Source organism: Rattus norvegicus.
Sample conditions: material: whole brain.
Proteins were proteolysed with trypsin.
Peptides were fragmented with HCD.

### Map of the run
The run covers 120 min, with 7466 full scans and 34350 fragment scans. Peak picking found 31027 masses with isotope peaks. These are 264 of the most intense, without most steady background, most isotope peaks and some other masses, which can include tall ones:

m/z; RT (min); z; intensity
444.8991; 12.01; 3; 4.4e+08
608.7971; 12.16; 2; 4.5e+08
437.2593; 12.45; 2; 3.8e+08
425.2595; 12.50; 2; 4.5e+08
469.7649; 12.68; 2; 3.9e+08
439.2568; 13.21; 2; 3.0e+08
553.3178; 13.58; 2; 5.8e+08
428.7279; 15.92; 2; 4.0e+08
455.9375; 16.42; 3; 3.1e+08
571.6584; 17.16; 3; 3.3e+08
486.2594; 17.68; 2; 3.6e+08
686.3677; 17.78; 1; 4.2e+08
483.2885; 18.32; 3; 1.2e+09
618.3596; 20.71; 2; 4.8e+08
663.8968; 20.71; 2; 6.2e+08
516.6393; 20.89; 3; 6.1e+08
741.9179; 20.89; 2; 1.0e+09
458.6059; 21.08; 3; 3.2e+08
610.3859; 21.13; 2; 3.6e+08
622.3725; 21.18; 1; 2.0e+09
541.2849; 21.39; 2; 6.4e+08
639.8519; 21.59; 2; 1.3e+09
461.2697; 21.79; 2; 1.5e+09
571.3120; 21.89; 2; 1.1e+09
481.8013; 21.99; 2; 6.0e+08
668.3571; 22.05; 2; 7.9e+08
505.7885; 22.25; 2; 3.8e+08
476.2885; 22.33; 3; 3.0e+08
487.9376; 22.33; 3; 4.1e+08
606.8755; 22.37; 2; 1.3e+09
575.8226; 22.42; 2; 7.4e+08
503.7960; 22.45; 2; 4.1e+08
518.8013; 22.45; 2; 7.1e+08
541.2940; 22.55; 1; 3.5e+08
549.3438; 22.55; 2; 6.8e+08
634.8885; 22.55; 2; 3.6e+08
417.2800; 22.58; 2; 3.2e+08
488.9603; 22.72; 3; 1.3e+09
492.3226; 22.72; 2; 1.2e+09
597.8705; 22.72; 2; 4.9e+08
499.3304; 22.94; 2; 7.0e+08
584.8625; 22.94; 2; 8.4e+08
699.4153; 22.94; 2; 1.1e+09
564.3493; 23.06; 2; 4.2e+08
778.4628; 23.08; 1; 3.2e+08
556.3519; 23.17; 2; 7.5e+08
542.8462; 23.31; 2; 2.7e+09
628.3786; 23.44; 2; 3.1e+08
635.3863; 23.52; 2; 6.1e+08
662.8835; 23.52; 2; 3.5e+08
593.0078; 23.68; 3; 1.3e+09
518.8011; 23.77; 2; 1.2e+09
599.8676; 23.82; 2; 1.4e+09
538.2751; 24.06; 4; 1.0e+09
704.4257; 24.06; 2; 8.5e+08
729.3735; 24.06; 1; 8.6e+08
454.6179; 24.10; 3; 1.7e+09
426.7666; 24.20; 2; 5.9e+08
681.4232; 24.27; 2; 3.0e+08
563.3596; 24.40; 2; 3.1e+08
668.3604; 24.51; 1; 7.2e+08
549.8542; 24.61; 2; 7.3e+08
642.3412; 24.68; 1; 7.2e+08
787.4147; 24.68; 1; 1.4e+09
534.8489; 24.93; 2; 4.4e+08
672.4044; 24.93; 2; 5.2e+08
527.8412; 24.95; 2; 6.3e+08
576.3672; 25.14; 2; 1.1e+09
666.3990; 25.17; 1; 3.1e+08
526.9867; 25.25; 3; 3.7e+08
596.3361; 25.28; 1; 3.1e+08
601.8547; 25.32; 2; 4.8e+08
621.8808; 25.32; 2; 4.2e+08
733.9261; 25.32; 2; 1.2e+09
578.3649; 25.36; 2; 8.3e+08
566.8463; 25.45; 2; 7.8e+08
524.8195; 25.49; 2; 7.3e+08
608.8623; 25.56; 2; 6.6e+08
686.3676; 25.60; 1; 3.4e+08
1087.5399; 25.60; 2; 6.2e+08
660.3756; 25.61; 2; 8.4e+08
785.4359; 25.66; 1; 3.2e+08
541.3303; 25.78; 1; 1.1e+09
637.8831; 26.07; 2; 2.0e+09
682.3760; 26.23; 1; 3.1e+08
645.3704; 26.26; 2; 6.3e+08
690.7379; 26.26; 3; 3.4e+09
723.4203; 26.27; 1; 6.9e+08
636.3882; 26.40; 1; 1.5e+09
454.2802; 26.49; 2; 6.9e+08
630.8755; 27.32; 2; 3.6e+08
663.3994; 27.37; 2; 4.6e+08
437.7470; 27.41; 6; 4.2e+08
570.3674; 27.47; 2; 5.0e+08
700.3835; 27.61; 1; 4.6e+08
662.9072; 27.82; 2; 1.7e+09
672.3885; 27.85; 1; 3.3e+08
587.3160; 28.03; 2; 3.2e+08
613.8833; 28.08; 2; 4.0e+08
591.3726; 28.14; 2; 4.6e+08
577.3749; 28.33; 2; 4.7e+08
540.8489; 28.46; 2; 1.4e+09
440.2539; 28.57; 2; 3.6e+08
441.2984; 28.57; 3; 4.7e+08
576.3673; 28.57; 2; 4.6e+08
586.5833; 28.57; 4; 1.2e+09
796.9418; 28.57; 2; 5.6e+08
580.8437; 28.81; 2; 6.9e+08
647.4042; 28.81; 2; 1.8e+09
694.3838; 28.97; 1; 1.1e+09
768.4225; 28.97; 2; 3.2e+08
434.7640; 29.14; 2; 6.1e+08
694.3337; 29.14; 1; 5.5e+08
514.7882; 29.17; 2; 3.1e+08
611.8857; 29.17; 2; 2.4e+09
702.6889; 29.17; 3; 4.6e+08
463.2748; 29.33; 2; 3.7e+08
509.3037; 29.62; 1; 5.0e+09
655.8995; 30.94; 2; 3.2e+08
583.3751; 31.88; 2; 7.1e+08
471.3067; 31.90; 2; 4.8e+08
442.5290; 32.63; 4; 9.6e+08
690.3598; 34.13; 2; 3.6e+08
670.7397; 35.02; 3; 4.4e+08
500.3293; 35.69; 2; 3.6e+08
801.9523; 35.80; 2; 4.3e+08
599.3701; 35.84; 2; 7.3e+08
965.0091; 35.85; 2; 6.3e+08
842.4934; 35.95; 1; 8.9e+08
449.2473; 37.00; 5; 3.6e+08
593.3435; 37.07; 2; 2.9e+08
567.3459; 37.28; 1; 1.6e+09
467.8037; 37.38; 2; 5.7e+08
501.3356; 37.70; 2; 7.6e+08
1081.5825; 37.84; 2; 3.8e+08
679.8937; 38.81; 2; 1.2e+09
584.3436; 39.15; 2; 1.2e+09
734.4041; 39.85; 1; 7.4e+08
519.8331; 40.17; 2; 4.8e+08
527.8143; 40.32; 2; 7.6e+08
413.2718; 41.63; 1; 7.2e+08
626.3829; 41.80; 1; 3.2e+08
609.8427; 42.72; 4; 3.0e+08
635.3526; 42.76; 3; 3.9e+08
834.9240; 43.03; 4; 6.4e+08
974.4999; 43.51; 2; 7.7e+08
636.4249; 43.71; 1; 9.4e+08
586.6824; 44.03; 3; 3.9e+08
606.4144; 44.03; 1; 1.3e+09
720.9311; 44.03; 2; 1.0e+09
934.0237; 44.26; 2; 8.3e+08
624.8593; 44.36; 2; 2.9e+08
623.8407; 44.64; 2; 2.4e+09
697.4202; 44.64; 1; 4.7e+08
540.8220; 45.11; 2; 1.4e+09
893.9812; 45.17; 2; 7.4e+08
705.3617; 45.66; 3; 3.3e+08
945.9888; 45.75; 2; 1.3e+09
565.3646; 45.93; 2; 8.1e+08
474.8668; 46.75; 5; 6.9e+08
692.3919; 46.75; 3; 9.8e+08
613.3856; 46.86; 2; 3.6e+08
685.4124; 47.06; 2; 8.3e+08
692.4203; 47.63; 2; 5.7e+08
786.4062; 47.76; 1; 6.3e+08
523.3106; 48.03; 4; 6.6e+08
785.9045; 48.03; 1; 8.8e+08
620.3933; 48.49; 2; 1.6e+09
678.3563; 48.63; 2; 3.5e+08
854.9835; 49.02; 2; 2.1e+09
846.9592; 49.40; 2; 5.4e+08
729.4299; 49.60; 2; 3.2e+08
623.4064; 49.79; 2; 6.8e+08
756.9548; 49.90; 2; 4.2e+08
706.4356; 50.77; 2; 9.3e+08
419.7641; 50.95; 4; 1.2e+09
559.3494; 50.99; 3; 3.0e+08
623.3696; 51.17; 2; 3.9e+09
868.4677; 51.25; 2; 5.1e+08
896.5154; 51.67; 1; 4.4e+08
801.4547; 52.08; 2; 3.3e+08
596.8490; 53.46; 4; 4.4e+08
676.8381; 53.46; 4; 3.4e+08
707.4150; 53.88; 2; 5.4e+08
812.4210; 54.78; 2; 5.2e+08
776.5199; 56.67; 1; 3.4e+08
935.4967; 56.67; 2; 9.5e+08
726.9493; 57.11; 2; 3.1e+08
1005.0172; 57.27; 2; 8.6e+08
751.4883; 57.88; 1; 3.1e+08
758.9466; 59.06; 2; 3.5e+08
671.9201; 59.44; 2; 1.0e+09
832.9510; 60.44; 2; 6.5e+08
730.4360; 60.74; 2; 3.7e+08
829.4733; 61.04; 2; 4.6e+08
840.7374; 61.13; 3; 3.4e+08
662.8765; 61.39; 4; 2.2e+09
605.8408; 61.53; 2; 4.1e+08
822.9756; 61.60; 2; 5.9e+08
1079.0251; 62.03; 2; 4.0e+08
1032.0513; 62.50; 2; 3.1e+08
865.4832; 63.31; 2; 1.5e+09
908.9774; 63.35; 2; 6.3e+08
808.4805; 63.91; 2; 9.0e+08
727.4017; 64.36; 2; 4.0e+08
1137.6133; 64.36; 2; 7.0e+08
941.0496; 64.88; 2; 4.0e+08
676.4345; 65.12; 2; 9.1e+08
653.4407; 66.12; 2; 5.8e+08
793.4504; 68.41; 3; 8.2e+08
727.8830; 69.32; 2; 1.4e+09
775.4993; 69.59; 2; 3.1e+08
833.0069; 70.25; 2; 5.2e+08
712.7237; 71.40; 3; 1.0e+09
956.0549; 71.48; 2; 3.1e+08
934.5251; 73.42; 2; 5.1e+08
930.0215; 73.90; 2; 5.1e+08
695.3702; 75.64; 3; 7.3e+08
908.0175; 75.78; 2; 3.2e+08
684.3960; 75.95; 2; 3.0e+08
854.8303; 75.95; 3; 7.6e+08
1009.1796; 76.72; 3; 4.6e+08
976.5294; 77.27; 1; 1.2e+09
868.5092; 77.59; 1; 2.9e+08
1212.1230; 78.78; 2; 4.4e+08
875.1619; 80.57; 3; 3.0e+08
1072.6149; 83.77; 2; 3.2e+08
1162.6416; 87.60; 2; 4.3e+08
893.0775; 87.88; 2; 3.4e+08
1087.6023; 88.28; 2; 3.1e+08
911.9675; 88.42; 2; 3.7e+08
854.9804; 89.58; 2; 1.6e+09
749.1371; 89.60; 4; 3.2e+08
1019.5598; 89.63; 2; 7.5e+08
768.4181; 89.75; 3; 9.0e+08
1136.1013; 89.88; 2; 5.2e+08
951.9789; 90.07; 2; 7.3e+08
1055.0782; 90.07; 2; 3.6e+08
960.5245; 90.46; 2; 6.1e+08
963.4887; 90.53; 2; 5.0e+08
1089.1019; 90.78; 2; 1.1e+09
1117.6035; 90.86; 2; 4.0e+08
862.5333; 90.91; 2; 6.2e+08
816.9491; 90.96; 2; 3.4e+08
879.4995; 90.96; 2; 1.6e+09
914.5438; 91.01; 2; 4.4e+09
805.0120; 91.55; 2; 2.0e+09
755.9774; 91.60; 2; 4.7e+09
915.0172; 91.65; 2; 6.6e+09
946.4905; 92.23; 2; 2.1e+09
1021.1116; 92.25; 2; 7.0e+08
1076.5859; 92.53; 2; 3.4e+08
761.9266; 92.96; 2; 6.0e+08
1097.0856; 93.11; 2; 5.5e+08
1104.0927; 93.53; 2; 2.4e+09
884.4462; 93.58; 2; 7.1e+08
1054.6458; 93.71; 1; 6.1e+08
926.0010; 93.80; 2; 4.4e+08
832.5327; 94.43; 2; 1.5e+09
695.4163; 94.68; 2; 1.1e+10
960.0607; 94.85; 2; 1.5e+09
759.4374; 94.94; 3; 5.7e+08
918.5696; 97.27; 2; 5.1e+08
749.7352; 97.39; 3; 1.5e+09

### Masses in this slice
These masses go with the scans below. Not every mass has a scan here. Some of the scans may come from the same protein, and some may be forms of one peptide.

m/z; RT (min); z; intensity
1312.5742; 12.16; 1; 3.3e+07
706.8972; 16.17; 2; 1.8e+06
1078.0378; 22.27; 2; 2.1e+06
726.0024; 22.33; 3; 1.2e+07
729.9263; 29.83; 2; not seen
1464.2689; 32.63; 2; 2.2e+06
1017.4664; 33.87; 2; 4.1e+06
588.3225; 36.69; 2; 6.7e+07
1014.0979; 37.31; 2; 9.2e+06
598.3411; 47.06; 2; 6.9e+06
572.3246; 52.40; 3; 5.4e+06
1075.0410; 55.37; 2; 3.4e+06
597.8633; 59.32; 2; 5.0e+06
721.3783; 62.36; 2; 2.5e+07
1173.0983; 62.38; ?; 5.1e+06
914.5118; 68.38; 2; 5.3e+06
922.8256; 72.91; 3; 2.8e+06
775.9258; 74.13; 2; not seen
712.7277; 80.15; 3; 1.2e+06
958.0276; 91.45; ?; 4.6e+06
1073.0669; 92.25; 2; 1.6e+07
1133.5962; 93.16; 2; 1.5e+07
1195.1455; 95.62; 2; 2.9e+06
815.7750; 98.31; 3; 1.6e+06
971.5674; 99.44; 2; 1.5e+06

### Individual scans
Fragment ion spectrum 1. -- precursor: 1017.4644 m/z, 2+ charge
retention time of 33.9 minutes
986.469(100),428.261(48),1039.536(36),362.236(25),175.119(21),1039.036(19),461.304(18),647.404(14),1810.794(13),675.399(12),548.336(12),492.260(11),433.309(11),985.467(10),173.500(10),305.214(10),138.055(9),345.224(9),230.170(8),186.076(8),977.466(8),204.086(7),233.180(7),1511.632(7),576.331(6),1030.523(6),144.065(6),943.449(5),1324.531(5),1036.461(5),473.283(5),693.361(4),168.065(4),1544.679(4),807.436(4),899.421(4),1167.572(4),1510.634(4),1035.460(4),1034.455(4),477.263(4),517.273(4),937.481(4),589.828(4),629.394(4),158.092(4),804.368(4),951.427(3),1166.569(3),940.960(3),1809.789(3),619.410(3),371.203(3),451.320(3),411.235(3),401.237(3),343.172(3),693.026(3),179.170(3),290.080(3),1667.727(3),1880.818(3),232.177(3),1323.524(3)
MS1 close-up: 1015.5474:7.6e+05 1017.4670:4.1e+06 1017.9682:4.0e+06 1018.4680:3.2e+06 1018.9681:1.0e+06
Peak labels:
175.119 y1+
345.224 y3+
492.260 y4+
362.236 b1+
461.304 b2+
548.336 b3+
647.404 b4+
807.436 b5+
1166.569 b8+
158.092 y1-NH3+
428.261 y4-CH4SO+
804.368 y7-CH4SO+
1034.455 y9-CH4SO+
1323.524 y11-CH4SO+
629.394 b4-H2O+
433.309 a2+
619.410 a4+
985.467 precursor-CH4SO++
305.214 intact tag
1035.460 y9-CH4SO+ M+1
1036.461 y9-CH4SO+ M+2
1167.572 b8+ M+1
Shortlist:
1. [TMTpro]-GVSVC[Carbamidomethyl]ETEC[Carbamidomethyl]TDM[Oxidation]GLR (prob. 0.99)
From: Mitochondrial amidoxime reducing component 2 (Mtarc2, O88994)

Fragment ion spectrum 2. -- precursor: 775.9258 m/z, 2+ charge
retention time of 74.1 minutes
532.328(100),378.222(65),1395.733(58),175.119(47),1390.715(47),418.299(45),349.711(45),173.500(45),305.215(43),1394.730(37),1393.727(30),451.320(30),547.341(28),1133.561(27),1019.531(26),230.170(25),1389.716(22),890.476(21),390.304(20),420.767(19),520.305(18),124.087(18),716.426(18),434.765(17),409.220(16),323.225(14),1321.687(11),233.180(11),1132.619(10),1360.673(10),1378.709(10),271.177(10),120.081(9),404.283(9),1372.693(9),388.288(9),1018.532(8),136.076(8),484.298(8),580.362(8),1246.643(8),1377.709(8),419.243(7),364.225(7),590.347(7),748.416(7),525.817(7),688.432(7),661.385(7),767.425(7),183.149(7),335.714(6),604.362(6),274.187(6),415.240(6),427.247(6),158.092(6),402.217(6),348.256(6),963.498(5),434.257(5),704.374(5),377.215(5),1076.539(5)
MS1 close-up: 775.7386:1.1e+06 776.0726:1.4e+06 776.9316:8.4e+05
Peak labels:
175.119 y1+
419.243 y3+
532.328 y4+
704.374 y6+
890.476 y8+
1076.539 y10+
1133.561 y11+
418.299 b1+
661.385 b4+
748.416 b5+
1019.531 b8+
1132.619 b9+
158.092 y1-NH3+
271.177 y2-NH3+
402.217 y3-NH3+
390.304 a1+
305.215 intact tag
Shortlist:
1. [TMTpro]-IGGESVGDLMIR (prob. 0.85)
From: Contactin-6 (Cntn6, P97528)

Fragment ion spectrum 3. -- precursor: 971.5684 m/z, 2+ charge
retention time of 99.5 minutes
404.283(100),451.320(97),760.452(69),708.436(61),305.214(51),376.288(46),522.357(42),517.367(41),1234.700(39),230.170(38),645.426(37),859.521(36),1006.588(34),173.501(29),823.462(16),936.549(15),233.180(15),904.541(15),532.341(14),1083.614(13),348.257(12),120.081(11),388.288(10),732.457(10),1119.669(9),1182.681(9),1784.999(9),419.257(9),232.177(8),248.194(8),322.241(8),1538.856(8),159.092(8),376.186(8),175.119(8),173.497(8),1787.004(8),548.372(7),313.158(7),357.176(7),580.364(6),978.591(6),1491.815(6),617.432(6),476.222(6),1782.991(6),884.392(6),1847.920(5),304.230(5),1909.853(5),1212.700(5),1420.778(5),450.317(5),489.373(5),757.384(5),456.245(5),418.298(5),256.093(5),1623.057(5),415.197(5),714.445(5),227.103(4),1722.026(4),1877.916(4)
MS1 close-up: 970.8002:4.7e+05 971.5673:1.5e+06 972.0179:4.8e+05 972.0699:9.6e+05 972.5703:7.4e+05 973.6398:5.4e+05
Peak labels:
451.320 y1+
522.357 y2+
708.436 y3+
823.462 y4+
936.549 y5+
1083.614 y6+
1182.681 y7+
1538.856 y10+
404.283 b1+
517.367 b2+
645.426 b3+
760.452 b4+
859.521 b5+
1006.588 b6+
1119.669 b7+
1234.700 b8+
1420.778 b9+
1491.815 b10+
376.288 a1+
489.373 a2+
617.432 a3+
732.457 a4+
978.591 a6+
357.176 int(LQD)
376.186 int(FLD)
415.197 int(LDW)
456.245 int(LQDV)
120.081 immonium F
159.092 immonium W
305.214 intact tag
Shortlist:
1. [TMTpro]-VLQDVFLDWAK[TMTpro] (prob. 0.99)
From: Cytochrome P450, family 46, subfamily a, polypeptide 1 (Cyp46a1, A0ABK0LFA2)

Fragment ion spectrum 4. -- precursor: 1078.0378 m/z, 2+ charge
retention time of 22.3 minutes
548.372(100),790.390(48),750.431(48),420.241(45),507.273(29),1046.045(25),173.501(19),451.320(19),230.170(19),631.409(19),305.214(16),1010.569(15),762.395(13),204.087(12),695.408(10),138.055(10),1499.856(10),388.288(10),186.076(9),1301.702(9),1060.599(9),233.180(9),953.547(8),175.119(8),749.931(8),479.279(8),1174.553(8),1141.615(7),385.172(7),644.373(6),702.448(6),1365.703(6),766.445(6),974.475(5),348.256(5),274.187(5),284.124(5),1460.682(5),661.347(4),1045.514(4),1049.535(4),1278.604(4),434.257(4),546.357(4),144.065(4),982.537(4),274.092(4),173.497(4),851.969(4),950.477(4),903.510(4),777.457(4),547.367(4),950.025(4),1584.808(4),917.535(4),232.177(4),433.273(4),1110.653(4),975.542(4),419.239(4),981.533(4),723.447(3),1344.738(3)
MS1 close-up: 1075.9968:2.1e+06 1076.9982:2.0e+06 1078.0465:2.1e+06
Peak labels:
451.320 y1+
548.372 y2+
695.408 y3+
766.445 y4+
981.533 y6+
1365.703 y10+
420.241 b1+
507.273 b2+
661.347 b4+
790.390 b5+
974.475 b7+
1045.514 b8+
1174.553 b9+
1460.682 b12+
631.409 y3-CH4SO+
702.448 y4-CH4SO+
917.535 y6-CH4SO+
1301.702 y10-CH4SO+
1584.808 y13-CH4SO+
479.279 a2+
762.395 a5+
1046.045 precursor-CH4SO++
284.124 int(PGE)
385.172 int(EPSA)
305.214 intact tag
982.537 y6+ M+1
Shortlist:
1. [TMTpro]-DSPGEPSAESQAM[Oxidation]PK[TMTpro] (prob. 0.90)
From: Neurabin-1 (Ppp1r9a, O35867)

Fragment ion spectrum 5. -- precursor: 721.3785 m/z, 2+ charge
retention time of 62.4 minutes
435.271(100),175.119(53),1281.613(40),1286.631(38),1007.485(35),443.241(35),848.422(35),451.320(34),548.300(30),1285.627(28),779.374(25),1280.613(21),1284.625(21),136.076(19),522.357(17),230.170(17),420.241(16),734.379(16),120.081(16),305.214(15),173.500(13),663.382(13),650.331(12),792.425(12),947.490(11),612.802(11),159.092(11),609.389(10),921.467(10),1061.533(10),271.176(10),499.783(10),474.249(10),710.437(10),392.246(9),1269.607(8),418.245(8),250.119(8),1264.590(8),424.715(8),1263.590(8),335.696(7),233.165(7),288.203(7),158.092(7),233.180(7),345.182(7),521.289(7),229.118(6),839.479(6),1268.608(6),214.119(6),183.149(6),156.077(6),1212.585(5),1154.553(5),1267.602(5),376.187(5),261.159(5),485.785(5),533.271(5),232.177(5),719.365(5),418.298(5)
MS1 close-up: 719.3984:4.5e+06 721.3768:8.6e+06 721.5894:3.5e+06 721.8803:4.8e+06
Peak labels:
175.119 y1+
288.203 y2+
435.271 y3+
663.382 y5+
792.425 y6+
921.467 y7+
392.246 b1+
521.289 b2+
650.331 b3+
779.374 b4+
1007.485 b6+
1154.553 b7+
158.092 y1-NH3+
271.176 y2-NH3+
418.245 y3-NH3+
533.271 y4-NH3+
376.187 int(IDF)
120.081 immonium F
305.214 intact tag
Shortlist:
1. [TMTpro]-SEEEIDFLR (prob. 0.99)
From: Eukaryotic translation initiation factor 3 subunit L (Eif3l, A0A8I5ZLD0)

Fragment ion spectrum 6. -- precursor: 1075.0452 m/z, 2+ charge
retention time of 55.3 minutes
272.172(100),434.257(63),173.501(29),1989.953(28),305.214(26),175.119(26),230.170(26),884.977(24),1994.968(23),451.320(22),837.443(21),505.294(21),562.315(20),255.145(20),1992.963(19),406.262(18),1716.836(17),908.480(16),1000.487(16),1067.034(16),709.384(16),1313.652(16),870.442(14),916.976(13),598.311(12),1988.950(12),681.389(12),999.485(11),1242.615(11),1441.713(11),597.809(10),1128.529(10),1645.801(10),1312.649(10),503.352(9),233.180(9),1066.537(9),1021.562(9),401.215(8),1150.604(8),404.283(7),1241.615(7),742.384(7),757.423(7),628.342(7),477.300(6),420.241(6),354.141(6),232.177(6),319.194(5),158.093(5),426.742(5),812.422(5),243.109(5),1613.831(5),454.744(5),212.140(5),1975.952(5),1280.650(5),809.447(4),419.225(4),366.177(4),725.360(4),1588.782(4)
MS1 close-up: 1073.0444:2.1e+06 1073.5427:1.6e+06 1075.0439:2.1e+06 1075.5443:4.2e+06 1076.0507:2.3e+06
Peak labels:
175.119 y1+
272.172 y2+
401.215 y3+
628.342 y5+
742.384 y6+
870.442 y7+
999.485 y8+
1128.529 y9+
1241.615 y10+
1312.649 y11+
434.257 b1+
505.294 b2+
562.315 b3+
709.384 b4+
837.443 b5+
908.480 b6+
1021.562 b7+
1150.604 b8+
158.093 y1-NH3+
255.145 y2-NH3+
725.360 y6-NH3+
406.262 a1+
477.300 a2+
681.389 a4+
809.447 a5+
1066.537 precursor-NH3++
243.109 int(QN)
305.214 intact tag
1067.034 precursor-NH3++ M+1
Shortlist:
1. [TMTpro]-EAGFQALEEQNQVEPR (prob. 0.99)
From: Golgi integral membrane protein 4 (Golim4, Q5BJK8)

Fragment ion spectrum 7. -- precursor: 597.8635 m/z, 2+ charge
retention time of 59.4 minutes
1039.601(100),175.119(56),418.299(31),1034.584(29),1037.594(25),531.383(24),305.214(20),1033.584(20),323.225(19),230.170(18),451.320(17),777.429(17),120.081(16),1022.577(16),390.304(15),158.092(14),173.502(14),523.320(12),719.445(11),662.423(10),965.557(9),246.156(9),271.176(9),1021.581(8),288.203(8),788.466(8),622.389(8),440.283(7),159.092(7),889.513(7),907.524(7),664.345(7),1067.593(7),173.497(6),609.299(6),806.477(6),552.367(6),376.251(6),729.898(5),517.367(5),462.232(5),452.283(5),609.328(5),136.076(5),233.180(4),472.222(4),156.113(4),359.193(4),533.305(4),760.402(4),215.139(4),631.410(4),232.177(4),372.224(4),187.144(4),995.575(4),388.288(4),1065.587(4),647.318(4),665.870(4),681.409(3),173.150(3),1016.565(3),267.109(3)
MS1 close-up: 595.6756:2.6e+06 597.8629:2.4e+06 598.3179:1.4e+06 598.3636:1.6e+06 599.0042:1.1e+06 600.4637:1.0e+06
Peak labels:
175.119 y1+
288.203 y2+
533.305 y5+
664.345 y6+
777.429 y7+
418.299 b1+
531.383 b2+
662.423 b3+
719.445 b4+
806.477 b5+
907.524 b6+
158.092 y1-NH3+
271.176 y2-NH3+
372.224 y3-NH3+
647.318 y6-NH3+
760.402 y7-NH3+
788.466 b5-H2O+
889.513 b6-H2O+
390.304 a1+
359.193 int(GSTL)
305.214 intact tag
Shortlist:
1. [TMTpro]-ILMGSTLR (prob. 0.99)
From: cAMP-dependent protein kinase type I-alpha regulatory subunit (Prkar1a, P09456) (or a close relative)

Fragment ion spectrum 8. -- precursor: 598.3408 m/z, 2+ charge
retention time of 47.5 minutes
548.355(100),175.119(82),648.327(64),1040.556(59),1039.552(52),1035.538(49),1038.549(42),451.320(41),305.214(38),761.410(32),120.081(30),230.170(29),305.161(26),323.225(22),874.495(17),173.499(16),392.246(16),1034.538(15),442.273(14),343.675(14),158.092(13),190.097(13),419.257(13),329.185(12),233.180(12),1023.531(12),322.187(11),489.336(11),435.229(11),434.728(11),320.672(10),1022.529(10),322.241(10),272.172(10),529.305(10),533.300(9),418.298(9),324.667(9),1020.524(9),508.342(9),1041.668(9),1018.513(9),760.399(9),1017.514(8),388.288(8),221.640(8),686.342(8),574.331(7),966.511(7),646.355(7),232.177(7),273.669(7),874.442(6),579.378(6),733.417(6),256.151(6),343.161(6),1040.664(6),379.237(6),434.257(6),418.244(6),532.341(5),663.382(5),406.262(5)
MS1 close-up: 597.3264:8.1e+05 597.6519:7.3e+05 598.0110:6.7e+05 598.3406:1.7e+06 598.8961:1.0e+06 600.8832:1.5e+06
Peak labels:
175.119 y1+
322.187 y2+
548.355 y4+
663.382 y5+
419.257 b1+
533.300 b2+
648.327 b3+
761.410 b4+
874.495 b5+
158.092 y1-NH3+
305.161 y2-NH3+
418.244 y3-NH3+
646.355 y5-NH3+
760.399 y6-NH3+
733.417 a4+
343.161 int(NDL)
120.081 immonium F
305.214 intact tag
Shortlist:
1. [TMTpro]-NNDLLFR (prob. 0.99)
From: Unconventional myosin-Ia (Myo1a, Q62774) (or a close relative)

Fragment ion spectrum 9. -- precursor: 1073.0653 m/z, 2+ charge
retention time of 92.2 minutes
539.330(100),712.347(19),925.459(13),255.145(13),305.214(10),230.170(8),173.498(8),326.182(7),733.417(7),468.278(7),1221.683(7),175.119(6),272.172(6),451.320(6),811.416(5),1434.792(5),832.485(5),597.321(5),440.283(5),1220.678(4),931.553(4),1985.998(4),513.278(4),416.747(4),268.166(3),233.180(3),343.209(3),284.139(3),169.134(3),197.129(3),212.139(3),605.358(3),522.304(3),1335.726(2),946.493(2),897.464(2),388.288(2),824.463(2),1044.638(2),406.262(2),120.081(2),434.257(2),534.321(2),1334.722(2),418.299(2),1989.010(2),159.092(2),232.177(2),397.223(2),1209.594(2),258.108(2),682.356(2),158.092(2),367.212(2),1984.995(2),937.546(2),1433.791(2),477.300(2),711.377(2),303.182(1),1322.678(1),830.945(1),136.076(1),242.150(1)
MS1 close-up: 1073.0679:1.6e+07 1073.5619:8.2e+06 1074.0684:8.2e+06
Peak labels:
175.119 y1+
272.172 y2+
343.209 y3+
539.330 y5+
711.377 y7+
824.463 y8+
937.546 y9+
1220.678 y11+
1334.722 y12+
1433.791 y13+
468.278 b1+
597.321 b2+
712.347 b3+
811.416 b4+
925.459 b5+
158.092 y1-NH3+
255.145 y2-NH3+
326.182 y3-NH3+
522.304 y5-NH3+
440.283 a1+
897.464 a5+
169.134 int(PV-CO)
197.129 int(PV)
268.166 int(PVA)
284.139 int(PW)
397.223 int(PWL)
682.356 int(PWLLGD)
136.076 immonium Y
159.092 immonium W
305.214 intact tag
1335.726 y12+ M+1
Shortlist:
1. [TMTpro]-YEDVNPWLLGDPVAPR (prob. 0.99)
From: Multiple inositol polyphosphate phosphatase 1 (Minpp1, O35217)

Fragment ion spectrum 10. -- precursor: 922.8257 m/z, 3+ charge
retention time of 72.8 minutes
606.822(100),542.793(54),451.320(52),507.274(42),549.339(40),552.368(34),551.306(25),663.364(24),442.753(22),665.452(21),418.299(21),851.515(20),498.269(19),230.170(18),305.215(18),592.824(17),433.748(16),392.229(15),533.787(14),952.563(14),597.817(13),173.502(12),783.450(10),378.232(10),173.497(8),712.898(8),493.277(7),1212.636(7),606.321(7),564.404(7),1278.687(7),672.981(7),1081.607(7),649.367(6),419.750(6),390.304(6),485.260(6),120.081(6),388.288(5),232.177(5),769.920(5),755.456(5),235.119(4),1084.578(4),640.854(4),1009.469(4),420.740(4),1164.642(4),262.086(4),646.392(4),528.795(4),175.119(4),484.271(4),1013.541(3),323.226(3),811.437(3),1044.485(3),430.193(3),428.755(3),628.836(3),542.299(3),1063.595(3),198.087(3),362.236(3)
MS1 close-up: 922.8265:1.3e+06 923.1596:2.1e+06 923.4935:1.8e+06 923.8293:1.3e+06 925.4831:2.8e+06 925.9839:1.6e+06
Peak labels:
451.320 y1+
552.368 y2+
665.452 y3+
851.515 y5+
952.563 y6+
1081.607 y7+
418.299 b1+
549.339 b2+
646.392 b3+
783.450 b4+
392.229 b4++
442.753 b5++
1013.541 b6+
507.274 b6++
1084.578 b7+
542.793 b7++
1212.636 b8+
606.822 b8++
663.364 b9++
712.898 b10++
769.920 b11++
1063.595 y7-H2O+
1164.642 y8-CH4SO+
1278.687 y9-CH4SO+
433.748 b5-H2O++
498.269 b6-H2O++
533.787 b7-H2O++
597.817 b8-H2O++
390.304 a1+
755.456 a4+
235.119 int(PH)
262.086 int(NM[Oxidation])
430.193 int(TEAQ)
305.215 intact tag
Shortlist:
1. [TMTpro]-IMPHTEAQIVNM[Oxidation]ETGELTK[TMTpro] (prob. 0.99)
From: Medium-chain acyl-CoA ligase ACSF2, mitochondrial (Acsf2, Q499N5)

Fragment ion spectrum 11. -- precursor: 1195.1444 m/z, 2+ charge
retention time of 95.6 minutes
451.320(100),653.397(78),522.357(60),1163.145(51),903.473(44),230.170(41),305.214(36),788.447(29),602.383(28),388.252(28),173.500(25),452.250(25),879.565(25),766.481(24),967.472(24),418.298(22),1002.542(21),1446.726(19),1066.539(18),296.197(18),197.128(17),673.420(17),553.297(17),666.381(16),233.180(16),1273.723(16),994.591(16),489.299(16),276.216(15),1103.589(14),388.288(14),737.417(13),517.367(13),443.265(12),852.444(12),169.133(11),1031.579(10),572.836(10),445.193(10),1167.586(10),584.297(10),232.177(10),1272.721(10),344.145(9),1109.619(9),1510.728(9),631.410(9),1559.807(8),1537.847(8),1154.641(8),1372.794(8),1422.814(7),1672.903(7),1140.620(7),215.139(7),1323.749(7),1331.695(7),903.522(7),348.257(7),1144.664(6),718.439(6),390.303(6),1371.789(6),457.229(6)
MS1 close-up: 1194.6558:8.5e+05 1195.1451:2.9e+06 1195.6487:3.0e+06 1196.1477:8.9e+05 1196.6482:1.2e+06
Peak labels:
451.320 y1+
522.357 y2+
653.397 y3+
766.481 y4+
879.565 y5+
994.591 y6+
1109.619 y7+
1323.749 y9+
1422.814 y10+
1537.847 y11+
452.250 b1+
553.297 b2+
666.381 b3+
737.417 b4+
852.444 b5+
967.472 b6+
1066.539 b7+
1167.586 b8+
1510.728 b11+
489.299 b2-CH4SO+
602.383 b3-CH4SO+
673.420 b4-CH4SO+
788.447 b5-CH4SO+
903.473 b6-CH4SO+
1002.542 b7-CH4SO+
1103.589 b8-CH4SO+
1331.695 b10-CH4SO+
1446.726 b11-CH4SO+
1559.807 b12-CH4SO+
1672.903 b13-CH4SO+
1163.145 precursor-CH4SO++
197.128 int(TL-H2O)
215.139 int(TL)
344.145 int(LDD)
445.193 int(TLDD)
457.229 int(LDDL)
305.214 intact tag
Shortlist:
1. [TMTpro]-M[Oxidation]TLADDVTLDDLIMAK[TMTpro] (prob. 0.99)
From: 26S proteasome regulatory subunit 4 (Psmc1, P62193)

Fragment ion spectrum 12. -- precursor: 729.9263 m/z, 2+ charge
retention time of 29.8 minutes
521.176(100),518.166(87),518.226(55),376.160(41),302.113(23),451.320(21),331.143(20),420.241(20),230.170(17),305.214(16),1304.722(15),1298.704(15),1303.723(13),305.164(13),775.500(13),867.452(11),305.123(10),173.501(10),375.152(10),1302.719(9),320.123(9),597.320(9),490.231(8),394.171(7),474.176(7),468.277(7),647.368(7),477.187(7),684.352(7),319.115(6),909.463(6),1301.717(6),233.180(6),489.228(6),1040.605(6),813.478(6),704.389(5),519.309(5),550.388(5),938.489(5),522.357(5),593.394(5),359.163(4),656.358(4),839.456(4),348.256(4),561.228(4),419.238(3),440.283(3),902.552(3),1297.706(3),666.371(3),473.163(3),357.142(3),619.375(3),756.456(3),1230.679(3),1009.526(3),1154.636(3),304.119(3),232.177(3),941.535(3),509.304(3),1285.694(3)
Peak labels:
451.320 y1+
550.388 y2+
775.500 y4+
468.277 b1+
597.320 b2+
684.352 b3+
909.463 b5+
440.283 a1+
656.358 a3+
305.214 intact tag
Shortlist:
1. [TMTpro]-YESPQVK[TMTpro] (prob. 0.90)
From: Round spermatid basic protein 1-like (Rsbn1l, A0A8I6AD71)

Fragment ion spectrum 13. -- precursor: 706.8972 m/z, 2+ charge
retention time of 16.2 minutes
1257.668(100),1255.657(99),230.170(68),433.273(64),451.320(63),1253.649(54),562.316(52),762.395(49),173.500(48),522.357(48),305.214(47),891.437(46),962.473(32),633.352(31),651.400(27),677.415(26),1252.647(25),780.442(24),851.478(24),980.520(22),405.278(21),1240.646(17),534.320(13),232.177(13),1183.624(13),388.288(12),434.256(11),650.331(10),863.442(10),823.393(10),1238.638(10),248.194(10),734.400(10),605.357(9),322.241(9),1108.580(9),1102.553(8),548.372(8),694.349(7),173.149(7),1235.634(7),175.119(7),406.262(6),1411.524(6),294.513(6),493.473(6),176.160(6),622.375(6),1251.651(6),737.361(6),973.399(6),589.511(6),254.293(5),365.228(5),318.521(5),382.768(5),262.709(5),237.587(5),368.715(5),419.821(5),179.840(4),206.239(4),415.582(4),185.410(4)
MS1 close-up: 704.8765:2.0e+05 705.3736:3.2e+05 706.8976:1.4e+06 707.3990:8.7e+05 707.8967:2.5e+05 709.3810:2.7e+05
Peak labels:
451.320 y1+
522.357 y2+
651.400 y3+
780.442 y4+
851.478 y5+
980.520 y6+
433.273 b1+
562.316 b2+
633.352 b3+
762.395 b4+
891.437 b5+
962.473 b6+
405.278 a1+
534.320 a2+
605.357 a3+
734.400 a4+
863.442 a5+
305.214 intact tag
Shortlist:
1. [TMTpro]-QEAEEAK[TMTpro] (prob. 0.99)
From: Moesin (Msn, O35763)

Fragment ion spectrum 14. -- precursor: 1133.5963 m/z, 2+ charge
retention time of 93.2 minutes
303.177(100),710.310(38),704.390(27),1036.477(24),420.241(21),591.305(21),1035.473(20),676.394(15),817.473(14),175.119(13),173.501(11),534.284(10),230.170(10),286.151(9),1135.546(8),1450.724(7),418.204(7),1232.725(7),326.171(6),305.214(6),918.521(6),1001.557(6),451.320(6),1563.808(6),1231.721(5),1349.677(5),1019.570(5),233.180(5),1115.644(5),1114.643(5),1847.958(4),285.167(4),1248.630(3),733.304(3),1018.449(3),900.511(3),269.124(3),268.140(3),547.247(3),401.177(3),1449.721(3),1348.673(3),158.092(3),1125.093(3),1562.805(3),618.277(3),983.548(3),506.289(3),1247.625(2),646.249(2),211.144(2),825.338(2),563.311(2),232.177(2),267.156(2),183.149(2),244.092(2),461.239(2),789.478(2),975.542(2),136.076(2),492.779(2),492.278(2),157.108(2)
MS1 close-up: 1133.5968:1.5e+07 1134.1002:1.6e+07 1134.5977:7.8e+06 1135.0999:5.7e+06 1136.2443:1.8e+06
Peak labels:
175.119 y1+
303.177 y2+
418.204 y3+
547.247 y4+
710.310 y5+
825.338 y6+
1035.473 y8+
1247.625 y10+
1348.673 y11+
1449.721 y12+
1562.805 y13+
420.241 b1+
534.284 b2+
591.305 b3+
704.390 b4+
817.473 b5+
918.521 b6+
1019.570 b7+
1231.721 b9+
157.108 y1-H2O+
158.092 y1-NH3+
285.167 y2-H2O+
286.151 y2-NH3+
401.177 y3-NH3+
1018.449 y8-NH3+
900.511 b6-H2O+
1001.557 b7-H2O+
1114.643 b8-H2O+
506.289 a2+
563.311 a3+
676.394 a4+
789.478 a5+
1125.093 precursor-NH3++
183.149 int(PL-CO)
211.144 int(PL)
244.092 int(DQ)
326.171 int(PLD)
618.277 int(PLDYE)
733.304 int(PLDYED)
136.076 immonium Y
305.214 intact tag
1036.477 y8+ M+1
1115.644 b8-H2O+ M+1
1232.725 b9+ M+1
1248.630 y10+ M+1
Shortlist:
1. [TMTpro]-DNGILTTLVPLDYEDQR (prob. 0.99)
From: Protocadherin gamma-C3 (Pcdhgc3, I6LBX8)

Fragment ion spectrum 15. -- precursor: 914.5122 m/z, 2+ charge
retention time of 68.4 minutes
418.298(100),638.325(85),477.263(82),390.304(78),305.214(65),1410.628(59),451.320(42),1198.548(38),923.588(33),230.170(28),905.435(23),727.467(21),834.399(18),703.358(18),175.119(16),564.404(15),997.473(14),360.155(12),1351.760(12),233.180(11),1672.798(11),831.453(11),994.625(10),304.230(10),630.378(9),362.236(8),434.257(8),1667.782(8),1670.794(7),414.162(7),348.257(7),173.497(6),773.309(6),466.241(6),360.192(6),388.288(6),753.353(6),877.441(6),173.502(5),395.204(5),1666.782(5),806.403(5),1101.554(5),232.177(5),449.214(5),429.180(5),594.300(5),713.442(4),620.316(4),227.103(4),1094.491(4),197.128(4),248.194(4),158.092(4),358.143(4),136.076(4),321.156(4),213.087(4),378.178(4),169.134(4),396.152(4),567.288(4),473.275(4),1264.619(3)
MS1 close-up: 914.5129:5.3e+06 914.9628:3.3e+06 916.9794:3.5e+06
Peak labels:
451.320 y1+
564.404 y2+
727.467 y3+
923.588 y5+
994.625 y6+
1351.760 y9+
362.236 b1+
477.263 b2+
703.358 b4+
834.399 b5+
905.435 b6+
1101.554 b8+
1264.619 b9+
806.403 a5+
877.441 a6+
358.143 int(PEM)
360.192 int(PVY)
429.180 int(PEMA)
473.275 int(PVYL)
136.076 immonium Y
305.214 intact tag
Shortlist:
1. [TMTpro]-GDPEMAPVYLK[TMTpro] (prob. 0.99)
From: E3 ubiquitin-protein ligase (Hectd1, D3ZLS5)
Probable second peptide in the scan: [TMTpro]-IPDSNPFDATAGYR, charge 2, m/z 914.46; its peaks: y1+ 175.119, y3+ 395.204, y4+ 466.241, y5+ 567.288, b3+ 630.378, y6+ 638.325, y7+ 753.353, b5+ 831.453, y9+ 997.473, y11+ 1198.548, y13+ 1410.628

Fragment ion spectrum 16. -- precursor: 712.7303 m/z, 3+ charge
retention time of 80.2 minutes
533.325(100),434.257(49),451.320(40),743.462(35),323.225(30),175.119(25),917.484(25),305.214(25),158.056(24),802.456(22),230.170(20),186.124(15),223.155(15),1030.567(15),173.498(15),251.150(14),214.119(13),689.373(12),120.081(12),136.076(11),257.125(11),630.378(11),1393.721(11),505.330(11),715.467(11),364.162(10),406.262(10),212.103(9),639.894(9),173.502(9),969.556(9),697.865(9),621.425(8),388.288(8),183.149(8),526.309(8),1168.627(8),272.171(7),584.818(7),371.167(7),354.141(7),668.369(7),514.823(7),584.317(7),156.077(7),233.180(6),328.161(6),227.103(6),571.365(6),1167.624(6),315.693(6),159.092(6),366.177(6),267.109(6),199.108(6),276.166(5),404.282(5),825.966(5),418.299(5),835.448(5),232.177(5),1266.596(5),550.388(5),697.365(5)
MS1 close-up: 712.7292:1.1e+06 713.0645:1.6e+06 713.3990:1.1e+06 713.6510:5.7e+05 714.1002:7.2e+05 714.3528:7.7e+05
Peak labels:
175.119 y1+
276.166 y2+
526.309 y4+
689.373 y5+
802.456 y6+
917.484 y7+
1030.567 y8+
1167.624 y9+
584.317 y9++
1393.721 y11+
697.365 y11++
434.257 b1+
533.325 b2+
630.378 b3+
743.462 b4+
969.556 b6+
186.124 y3-H2O++
406.262 a1+
505.330 a2+
715.467 a4+
199.108 int(PE-CO)
223.155 int(HI-CO)
227.103 int(PE)
251.150 int(HI)
267.109 int(EH)
364.162 int(PEH)
366.177 int(HID)
136.076 immonium Y
305.214 intact tag
584.818 y9++ M+1
697.865 y11++ M+1
1168.627 y9+ M+1
Shortlist:
1. [TMTpro]-EVPIPEHIDIYHLTR (prob. 0.99)
From: ATP binding cassette subfamily F member 2 (Abcf2, A0A096MIV5)

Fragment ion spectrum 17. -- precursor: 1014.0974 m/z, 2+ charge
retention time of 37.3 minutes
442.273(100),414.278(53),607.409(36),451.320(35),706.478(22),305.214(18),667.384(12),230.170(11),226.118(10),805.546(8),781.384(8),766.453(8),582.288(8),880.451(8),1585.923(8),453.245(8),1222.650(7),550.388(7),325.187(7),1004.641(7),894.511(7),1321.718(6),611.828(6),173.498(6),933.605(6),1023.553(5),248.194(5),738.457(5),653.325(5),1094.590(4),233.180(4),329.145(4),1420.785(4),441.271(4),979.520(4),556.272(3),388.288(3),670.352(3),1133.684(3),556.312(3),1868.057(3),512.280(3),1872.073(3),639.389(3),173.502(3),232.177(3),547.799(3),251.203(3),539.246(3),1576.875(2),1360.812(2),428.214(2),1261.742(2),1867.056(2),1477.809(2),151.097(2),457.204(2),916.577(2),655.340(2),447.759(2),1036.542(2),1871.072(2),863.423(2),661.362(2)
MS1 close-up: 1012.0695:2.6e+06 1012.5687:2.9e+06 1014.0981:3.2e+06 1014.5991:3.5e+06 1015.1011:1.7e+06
Peak labels:
451.320 y1+
550.388 y2+
607.409 y3+
706.478 y4+
805.546 y5+
933.605 y6+
1004.641 y7+
1133.684 y8+
1261.742 y9+
1360.812 y10+
1585.923 y12+
442.273 b1+
667.384 b3+
766.453 b4+
894.511 b5+
1023.553 b6+
512.280 b6++
1094.590 b7+
547.799 b7++
1222.650 b8+
611.828 b8++
1321.718 b9+
661.362 b9++
1420.785 b10+
1477.809 b11+
1576.875 b12+
916.577 y6-NH3+
414.278 a1+
639.389 a3+
738.457 a4+
226.118 int(PQ)
325.187 int(PQV)
329.145 int(QEA)
428.214 int(VQEA)
453.245 int(PQVQ)
457.204 int(QEAQ)
582.288 int(PQVQE)
653.325 int(PQVQEA)
305.214 intact tag
Shortlist:
1. [TMTpro]-HPQVQEAQVVGVK[TMTpro] (prob. 0.99)
From: Medium-chain acyl-CoA ligase ACSF2, mitochondrial (Acsf2, Q499N5)

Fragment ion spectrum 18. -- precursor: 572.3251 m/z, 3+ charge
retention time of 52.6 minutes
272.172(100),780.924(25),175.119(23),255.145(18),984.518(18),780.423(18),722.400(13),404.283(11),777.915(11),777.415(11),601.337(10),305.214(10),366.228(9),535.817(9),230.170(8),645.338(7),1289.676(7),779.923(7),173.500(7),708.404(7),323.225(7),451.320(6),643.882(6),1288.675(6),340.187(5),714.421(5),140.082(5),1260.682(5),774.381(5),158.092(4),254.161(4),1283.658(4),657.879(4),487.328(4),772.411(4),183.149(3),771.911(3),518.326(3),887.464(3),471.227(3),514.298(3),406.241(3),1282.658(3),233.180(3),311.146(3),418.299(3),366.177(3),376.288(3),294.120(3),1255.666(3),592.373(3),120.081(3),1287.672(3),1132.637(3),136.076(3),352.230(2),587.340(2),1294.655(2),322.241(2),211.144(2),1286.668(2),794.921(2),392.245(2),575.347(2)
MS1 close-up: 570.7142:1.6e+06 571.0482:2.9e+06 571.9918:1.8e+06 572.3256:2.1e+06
Peak labels:
175.119 y1+
272.172 y2+
514.298 y4+
645.338 y5+
774.381 y6+
887.464 y7+
984.518 y8+
404.283 b1+
518.326 b2+
575.347 b3+
366.228 b4++
535.817 b7++
601.337 b8++
657.879 b9++
722.400 b10++
158.092 y1-NH3+
254.161 y2-H2O+
255.145 y2-NH3+
1294.655 y11-NH3+
714.421 b4-NH3+
406.241 b5-NH3++
376.288 a1+
183.149 int(PL-CO)
211.144 int(PL)
340.187 int(PLE)
471.227 int(PLEM)
305.214 intact tag
Shortlist:
1. [TMTpro]-VNGRPLEMIEPR (prob. 0.99)
From: Small ribosomal subunit protein uS9 (Rps16, P62250)

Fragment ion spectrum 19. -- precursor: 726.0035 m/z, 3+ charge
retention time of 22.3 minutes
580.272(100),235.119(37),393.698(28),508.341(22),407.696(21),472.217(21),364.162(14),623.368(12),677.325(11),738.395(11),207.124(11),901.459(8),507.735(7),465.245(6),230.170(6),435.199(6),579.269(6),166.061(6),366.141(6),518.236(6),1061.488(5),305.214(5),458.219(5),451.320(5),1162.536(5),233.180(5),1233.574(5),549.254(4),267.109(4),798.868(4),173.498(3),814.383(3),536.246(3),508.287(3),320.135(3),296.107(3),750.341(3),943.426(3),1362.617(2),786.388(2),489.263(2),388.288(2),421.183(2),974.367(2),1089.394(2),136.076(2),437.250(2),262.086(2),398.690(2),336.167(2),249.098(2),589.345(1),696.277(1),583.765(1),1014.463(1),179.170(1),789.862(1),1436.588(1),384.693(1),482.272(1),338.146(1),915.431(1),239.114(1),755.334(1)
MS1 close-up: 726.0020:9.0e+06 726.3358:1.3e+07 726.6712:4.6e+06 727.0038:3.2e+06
Peak labels:
451.320 y1+
508.341 y2+
623.368 y3+
738.395 y4+
901.459 y5+
1061.488 y6+
1162.536 y7+
1233.574 y8+
1362.617 y9+
750.341 y10++
798.868 y11++
465.245 b1+
580.272 b2+
677.325 b3+
814.383 b4+
407.696 b4++
943.426 b5+
472.217 b5++
1014.463 b6+
507.735 b6++
789.862 y11-H2O++
398.690 b4-H2O++
549.254 b7-H2O++
437.250 a1+
786.388 a4+
915.431 a5+
207.124 int(PH-CO)
235.119 int(PH)
239.114 int(HE-CO)
249.098 int(HE-H2O)
262.086 int(TC[Carbamidomethyl])
267.109 int(HE)
320.135 int(HEA-H2O)
338.146 int(HEA)
364.162 int(PHE)
435.199 int(PHEA)
536.246 int(PHEAT)
696.277 int(PHEATC[Carbamidomethyl])
136.076 immonium Y
305.214 intact tag
Shortlist:
1. [TMTpro]-C[Carbamidomethyl]DPHEATC[Carbamidomethyl]YDDGK[TMTpro] (prob. 0.99)
From: Fibronectin (Fn1, P04937)

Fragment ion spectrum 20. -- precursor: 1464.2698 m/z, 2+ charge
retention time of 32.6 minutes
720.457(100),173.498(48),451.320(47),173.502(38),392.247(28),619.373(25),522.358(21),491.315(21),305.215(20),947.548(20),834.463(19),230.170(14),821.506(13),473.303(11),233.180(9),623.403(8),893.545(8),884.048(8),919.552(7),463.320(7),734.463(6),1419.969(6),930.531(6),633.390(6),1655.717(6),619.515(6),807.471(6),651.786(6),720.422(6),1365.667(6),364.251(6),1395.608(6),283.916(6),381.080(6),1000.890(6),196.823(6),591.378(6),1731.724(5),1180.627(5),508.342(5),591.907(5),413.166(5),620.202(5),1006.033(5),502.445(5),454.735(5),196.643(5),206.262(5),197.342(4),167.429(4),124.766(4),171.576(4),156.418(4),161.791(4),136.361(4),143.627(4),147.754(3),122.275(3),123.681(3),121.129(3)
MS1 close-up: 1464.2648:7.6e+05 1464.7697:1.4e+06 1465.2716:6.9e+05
Peak labels:
451.320 y1+
522.358 y2+
623.403 y3+
720.457 y4+
821.506 y5+
392.247 b1+
491.315 b2+
619.373 b3+
720.422 b4+
834.463 b5+
947.548 b6+
473.303 b2-H2O+
364.251 a1+
463.320 a2+
591.378 a3+
919.552 a6+
305.215 intact tag
Shortlist:
1. [TMTpro]-SVQTNLGQNQGSSSQNTATPTAK[TMTpro] (prob. 0.99)
From: Inverted formin 2 (Inf2, A0ABK0LVR6)

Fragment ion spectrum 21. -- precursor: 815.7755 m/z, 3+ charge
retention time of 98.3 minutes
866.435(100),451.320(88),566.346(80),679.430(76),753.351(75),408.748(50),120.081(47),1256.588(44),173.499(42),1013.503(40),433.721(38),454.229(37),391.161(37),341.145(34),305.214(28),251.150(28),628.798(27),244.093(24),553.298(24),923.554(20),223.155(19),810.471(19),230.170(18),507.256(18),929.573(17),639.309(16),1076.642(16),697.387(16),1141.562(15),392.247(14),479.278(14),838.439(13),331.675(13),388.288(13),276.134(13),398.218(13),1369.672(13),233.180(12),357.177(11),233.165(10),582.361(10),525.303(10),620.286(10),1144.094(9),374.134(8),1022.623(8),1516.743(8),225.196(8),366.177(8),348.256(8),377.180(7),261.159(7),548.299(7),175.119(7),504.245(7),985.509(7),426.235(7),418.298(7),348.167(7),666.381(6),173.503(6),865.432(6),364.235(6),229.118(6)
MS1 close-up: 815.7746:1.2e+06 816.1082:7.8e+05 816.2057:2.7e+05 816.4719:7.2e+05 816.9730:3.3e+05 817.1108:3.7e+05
Peak labels:
451.320 y1+
566.346 y2+
679.430 y3+
408.748 y4++
929.573 y5+
1076.642 y6+
392.247 b1+
479.278 b2+
639.309 b3+
753.351 b4+
866.435 b5+
1013.503 b6+
1141.562 b7+
1256.588 b8+
1369.672 b9+
1516.743 b10+
838.439 a5+
985.509 a6+
223.155 int(LH-CO)
229.118 int(DI)
233.165 int(LF-CO)
244.093 int(QD)
251.150 int(LH)
261.159 int(LF)
276.134 int(FQ)
357.177 int(QDI)
364.235 int(LHL)
366.177 int(HLD)
391.161 int(FQD)
398.218 int(FLH)
504.245 int(LFQD)
120.081 immonium F
305.214 intact tag
Shortlist:
1. [TMTpro]-SSC[Carbamidomethyl]NLFQDIFLHLDK[TMTpro] (prob. 0.99)
From: Multiple inositol polyphosphate phosphatase 1 (Minpp1, O35217)

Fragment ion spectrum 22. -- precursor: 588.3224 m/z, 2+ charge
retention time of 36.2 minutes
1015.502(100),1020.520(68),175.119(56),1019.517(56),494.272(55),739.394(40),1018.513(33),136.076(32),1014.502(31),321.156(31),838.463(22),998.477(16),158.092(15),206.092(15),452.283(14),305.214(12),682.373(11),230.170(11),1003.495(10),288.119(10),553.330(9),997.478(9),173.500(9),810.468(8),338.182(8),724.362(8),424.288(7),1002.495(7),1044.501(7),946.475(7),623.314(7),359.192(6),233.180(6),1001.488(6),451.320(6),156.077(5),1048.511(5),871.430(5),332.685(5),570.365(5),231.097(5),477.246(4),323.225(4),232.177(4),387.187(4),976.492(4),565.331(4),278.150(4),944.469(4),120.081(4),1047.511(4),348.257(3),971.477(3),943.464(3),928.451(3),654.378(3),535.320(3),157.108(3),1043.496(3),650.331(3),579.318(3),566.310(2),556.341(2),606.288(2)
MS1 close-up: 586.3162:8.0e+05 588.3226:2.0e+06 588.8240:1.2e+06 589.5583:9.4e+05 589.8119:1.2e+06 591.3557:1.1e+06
Peak labels:
175.119 y1+
338.182 y2+
494.272 y4+
623.314 y5+
724.362 y6+
452.283 b1+
553.330 b2+
682.373 b3+
739.394 b4+
838.463 b5+
157.108 y1-H2O+
158.092 y1-NH3+
321.156 y2-NH3+
477.246 y4-NH3+
606.288 y5-NH3+
535.320 b2-H2O+
424.288 a1+
654.378 a3+
810.468 a5+
579.318 precursor-H2O++
288.119 int(TEG)
387.187 int(TEGV)
120.081 immonium F
136.076 immonium Y
305.214 intact tag
Shortlist:
1. [TMTpro]-FTEGVYR (prob. 0.99)
From: Transthyretin (Ttr, P02767)

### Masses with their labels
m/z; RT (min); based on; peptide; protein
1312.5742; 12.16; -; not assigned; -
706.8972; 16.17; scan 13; [TMTpro]-QEAEEAK[TMTpro]; Msn
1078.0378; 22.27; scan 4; [TMTpro]-DSPGEPSAESQAM[Oxidation]PK[TMTpro]; Ppp1r9a
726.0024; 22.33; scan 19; [TMTpro]-C[Carbamidomethyl]DPHEATC[Carbamidomethyl]YDDGK[TMTpro]; Fn1
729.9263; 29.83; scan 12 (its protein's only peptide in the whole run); [TMTpro]-YESPQVK[TMTpro]; Rsbn1l (rests on one peptide)
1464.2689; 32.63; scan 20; [TMTpro]-SVQTNLGQNQGSSSQNTATPTAK[TMTpro]; Inf2
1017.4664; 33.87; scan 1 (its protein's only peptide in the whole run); [TMTpro]-GVSVC[Carbamidomethyl]ETEC[Carbamidomethyl]TDM[Oxidation]GLR; Mtarc2 (rests on one peptide)
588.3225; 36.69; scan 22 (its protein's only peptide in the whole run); [TMTpro]-FTEGVYR; Ttr (rests on one peptide)
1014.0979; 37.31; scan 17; [TMTpro]-HPQVQEAQVVGVK[TMTpro]; Acsf2
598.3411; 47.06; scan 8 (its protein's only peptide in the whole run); [TMTpro]-NNDLLFR; Myo1a (or a close relative) (rests on one peptide)
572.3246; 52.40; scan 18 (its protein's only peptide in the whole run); [TMTpro]-VNGRPLEMIEPR; Rps16 (rests on one peptide)
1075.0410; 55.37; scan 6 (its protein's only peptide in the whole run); [TMTpro]-EAGFQALEEQNQVEPR; Golim4 (rests on one peptide)
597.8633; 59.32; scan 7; [TMTpro]-ILMGSTLR; Prkar1a (or a close relative)
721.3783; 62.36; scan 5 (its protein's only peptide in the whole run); [TMTpro]-SEEEIDFLR; Eif3l (rests on one peptide)
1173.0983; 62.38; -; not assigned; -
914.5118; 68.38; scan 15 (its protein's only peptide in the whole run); [TMTpro]-GDPEMAPVYLK[TMTpro]; Hectd1 (rests on one peptide)
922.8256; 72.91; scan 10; [TMTpro]-IMPHTEAQIVNM[Oxidation]ETGELTK[TMTpro]; Acsf2
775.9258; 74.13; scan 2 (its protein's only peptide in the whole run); [TMTpro]-IGGESVGDLMIR; Cntn6 (rests on one peptide)
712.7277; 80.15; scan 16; [TMTpro]-EVPIPEHIDIYHLTR; Abcf2
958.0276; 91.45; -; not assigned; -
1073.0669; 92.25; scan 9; [TMTpro]-YEDVNPWLLGDPVAPR; Minpp1
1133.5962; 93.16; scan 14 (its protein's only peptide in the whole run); [TMTpro]-DNGILTTLVPLDYEDQR; Pcdhgc3 (rests on one peptide)
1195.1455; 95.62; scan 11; [TMTpro]-M[Oxidation]TLADDVTLDDLIMAK[TMTpro]; Psmc1
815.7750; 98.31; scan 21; [TMTpro]-SSC[Carbamidomethyl]NLFQDIFLHLDK[TMTpro]; Minpp1
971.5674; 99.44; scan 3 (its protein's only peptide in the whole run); [TMTpro]-VLQDVFLDWAK[TMTpro]; Cyp46a1 (rests on one peptide)

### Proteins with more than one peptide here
- Scans 9 and 21: 2 peptides of Multiple inositol polyphosphate phosphatase 1 (Minpp1, O35217). These scans cover residues 53-68 and 329-343 of its 481 residues.
- Scans 10 and 17: 2 peptides of Medium-chain acyl-CoA ligase ACSF2, mitochondrial (Acsf2, Q499N5). These scans cover residues 436-454 and 532-544 of its 615 residues.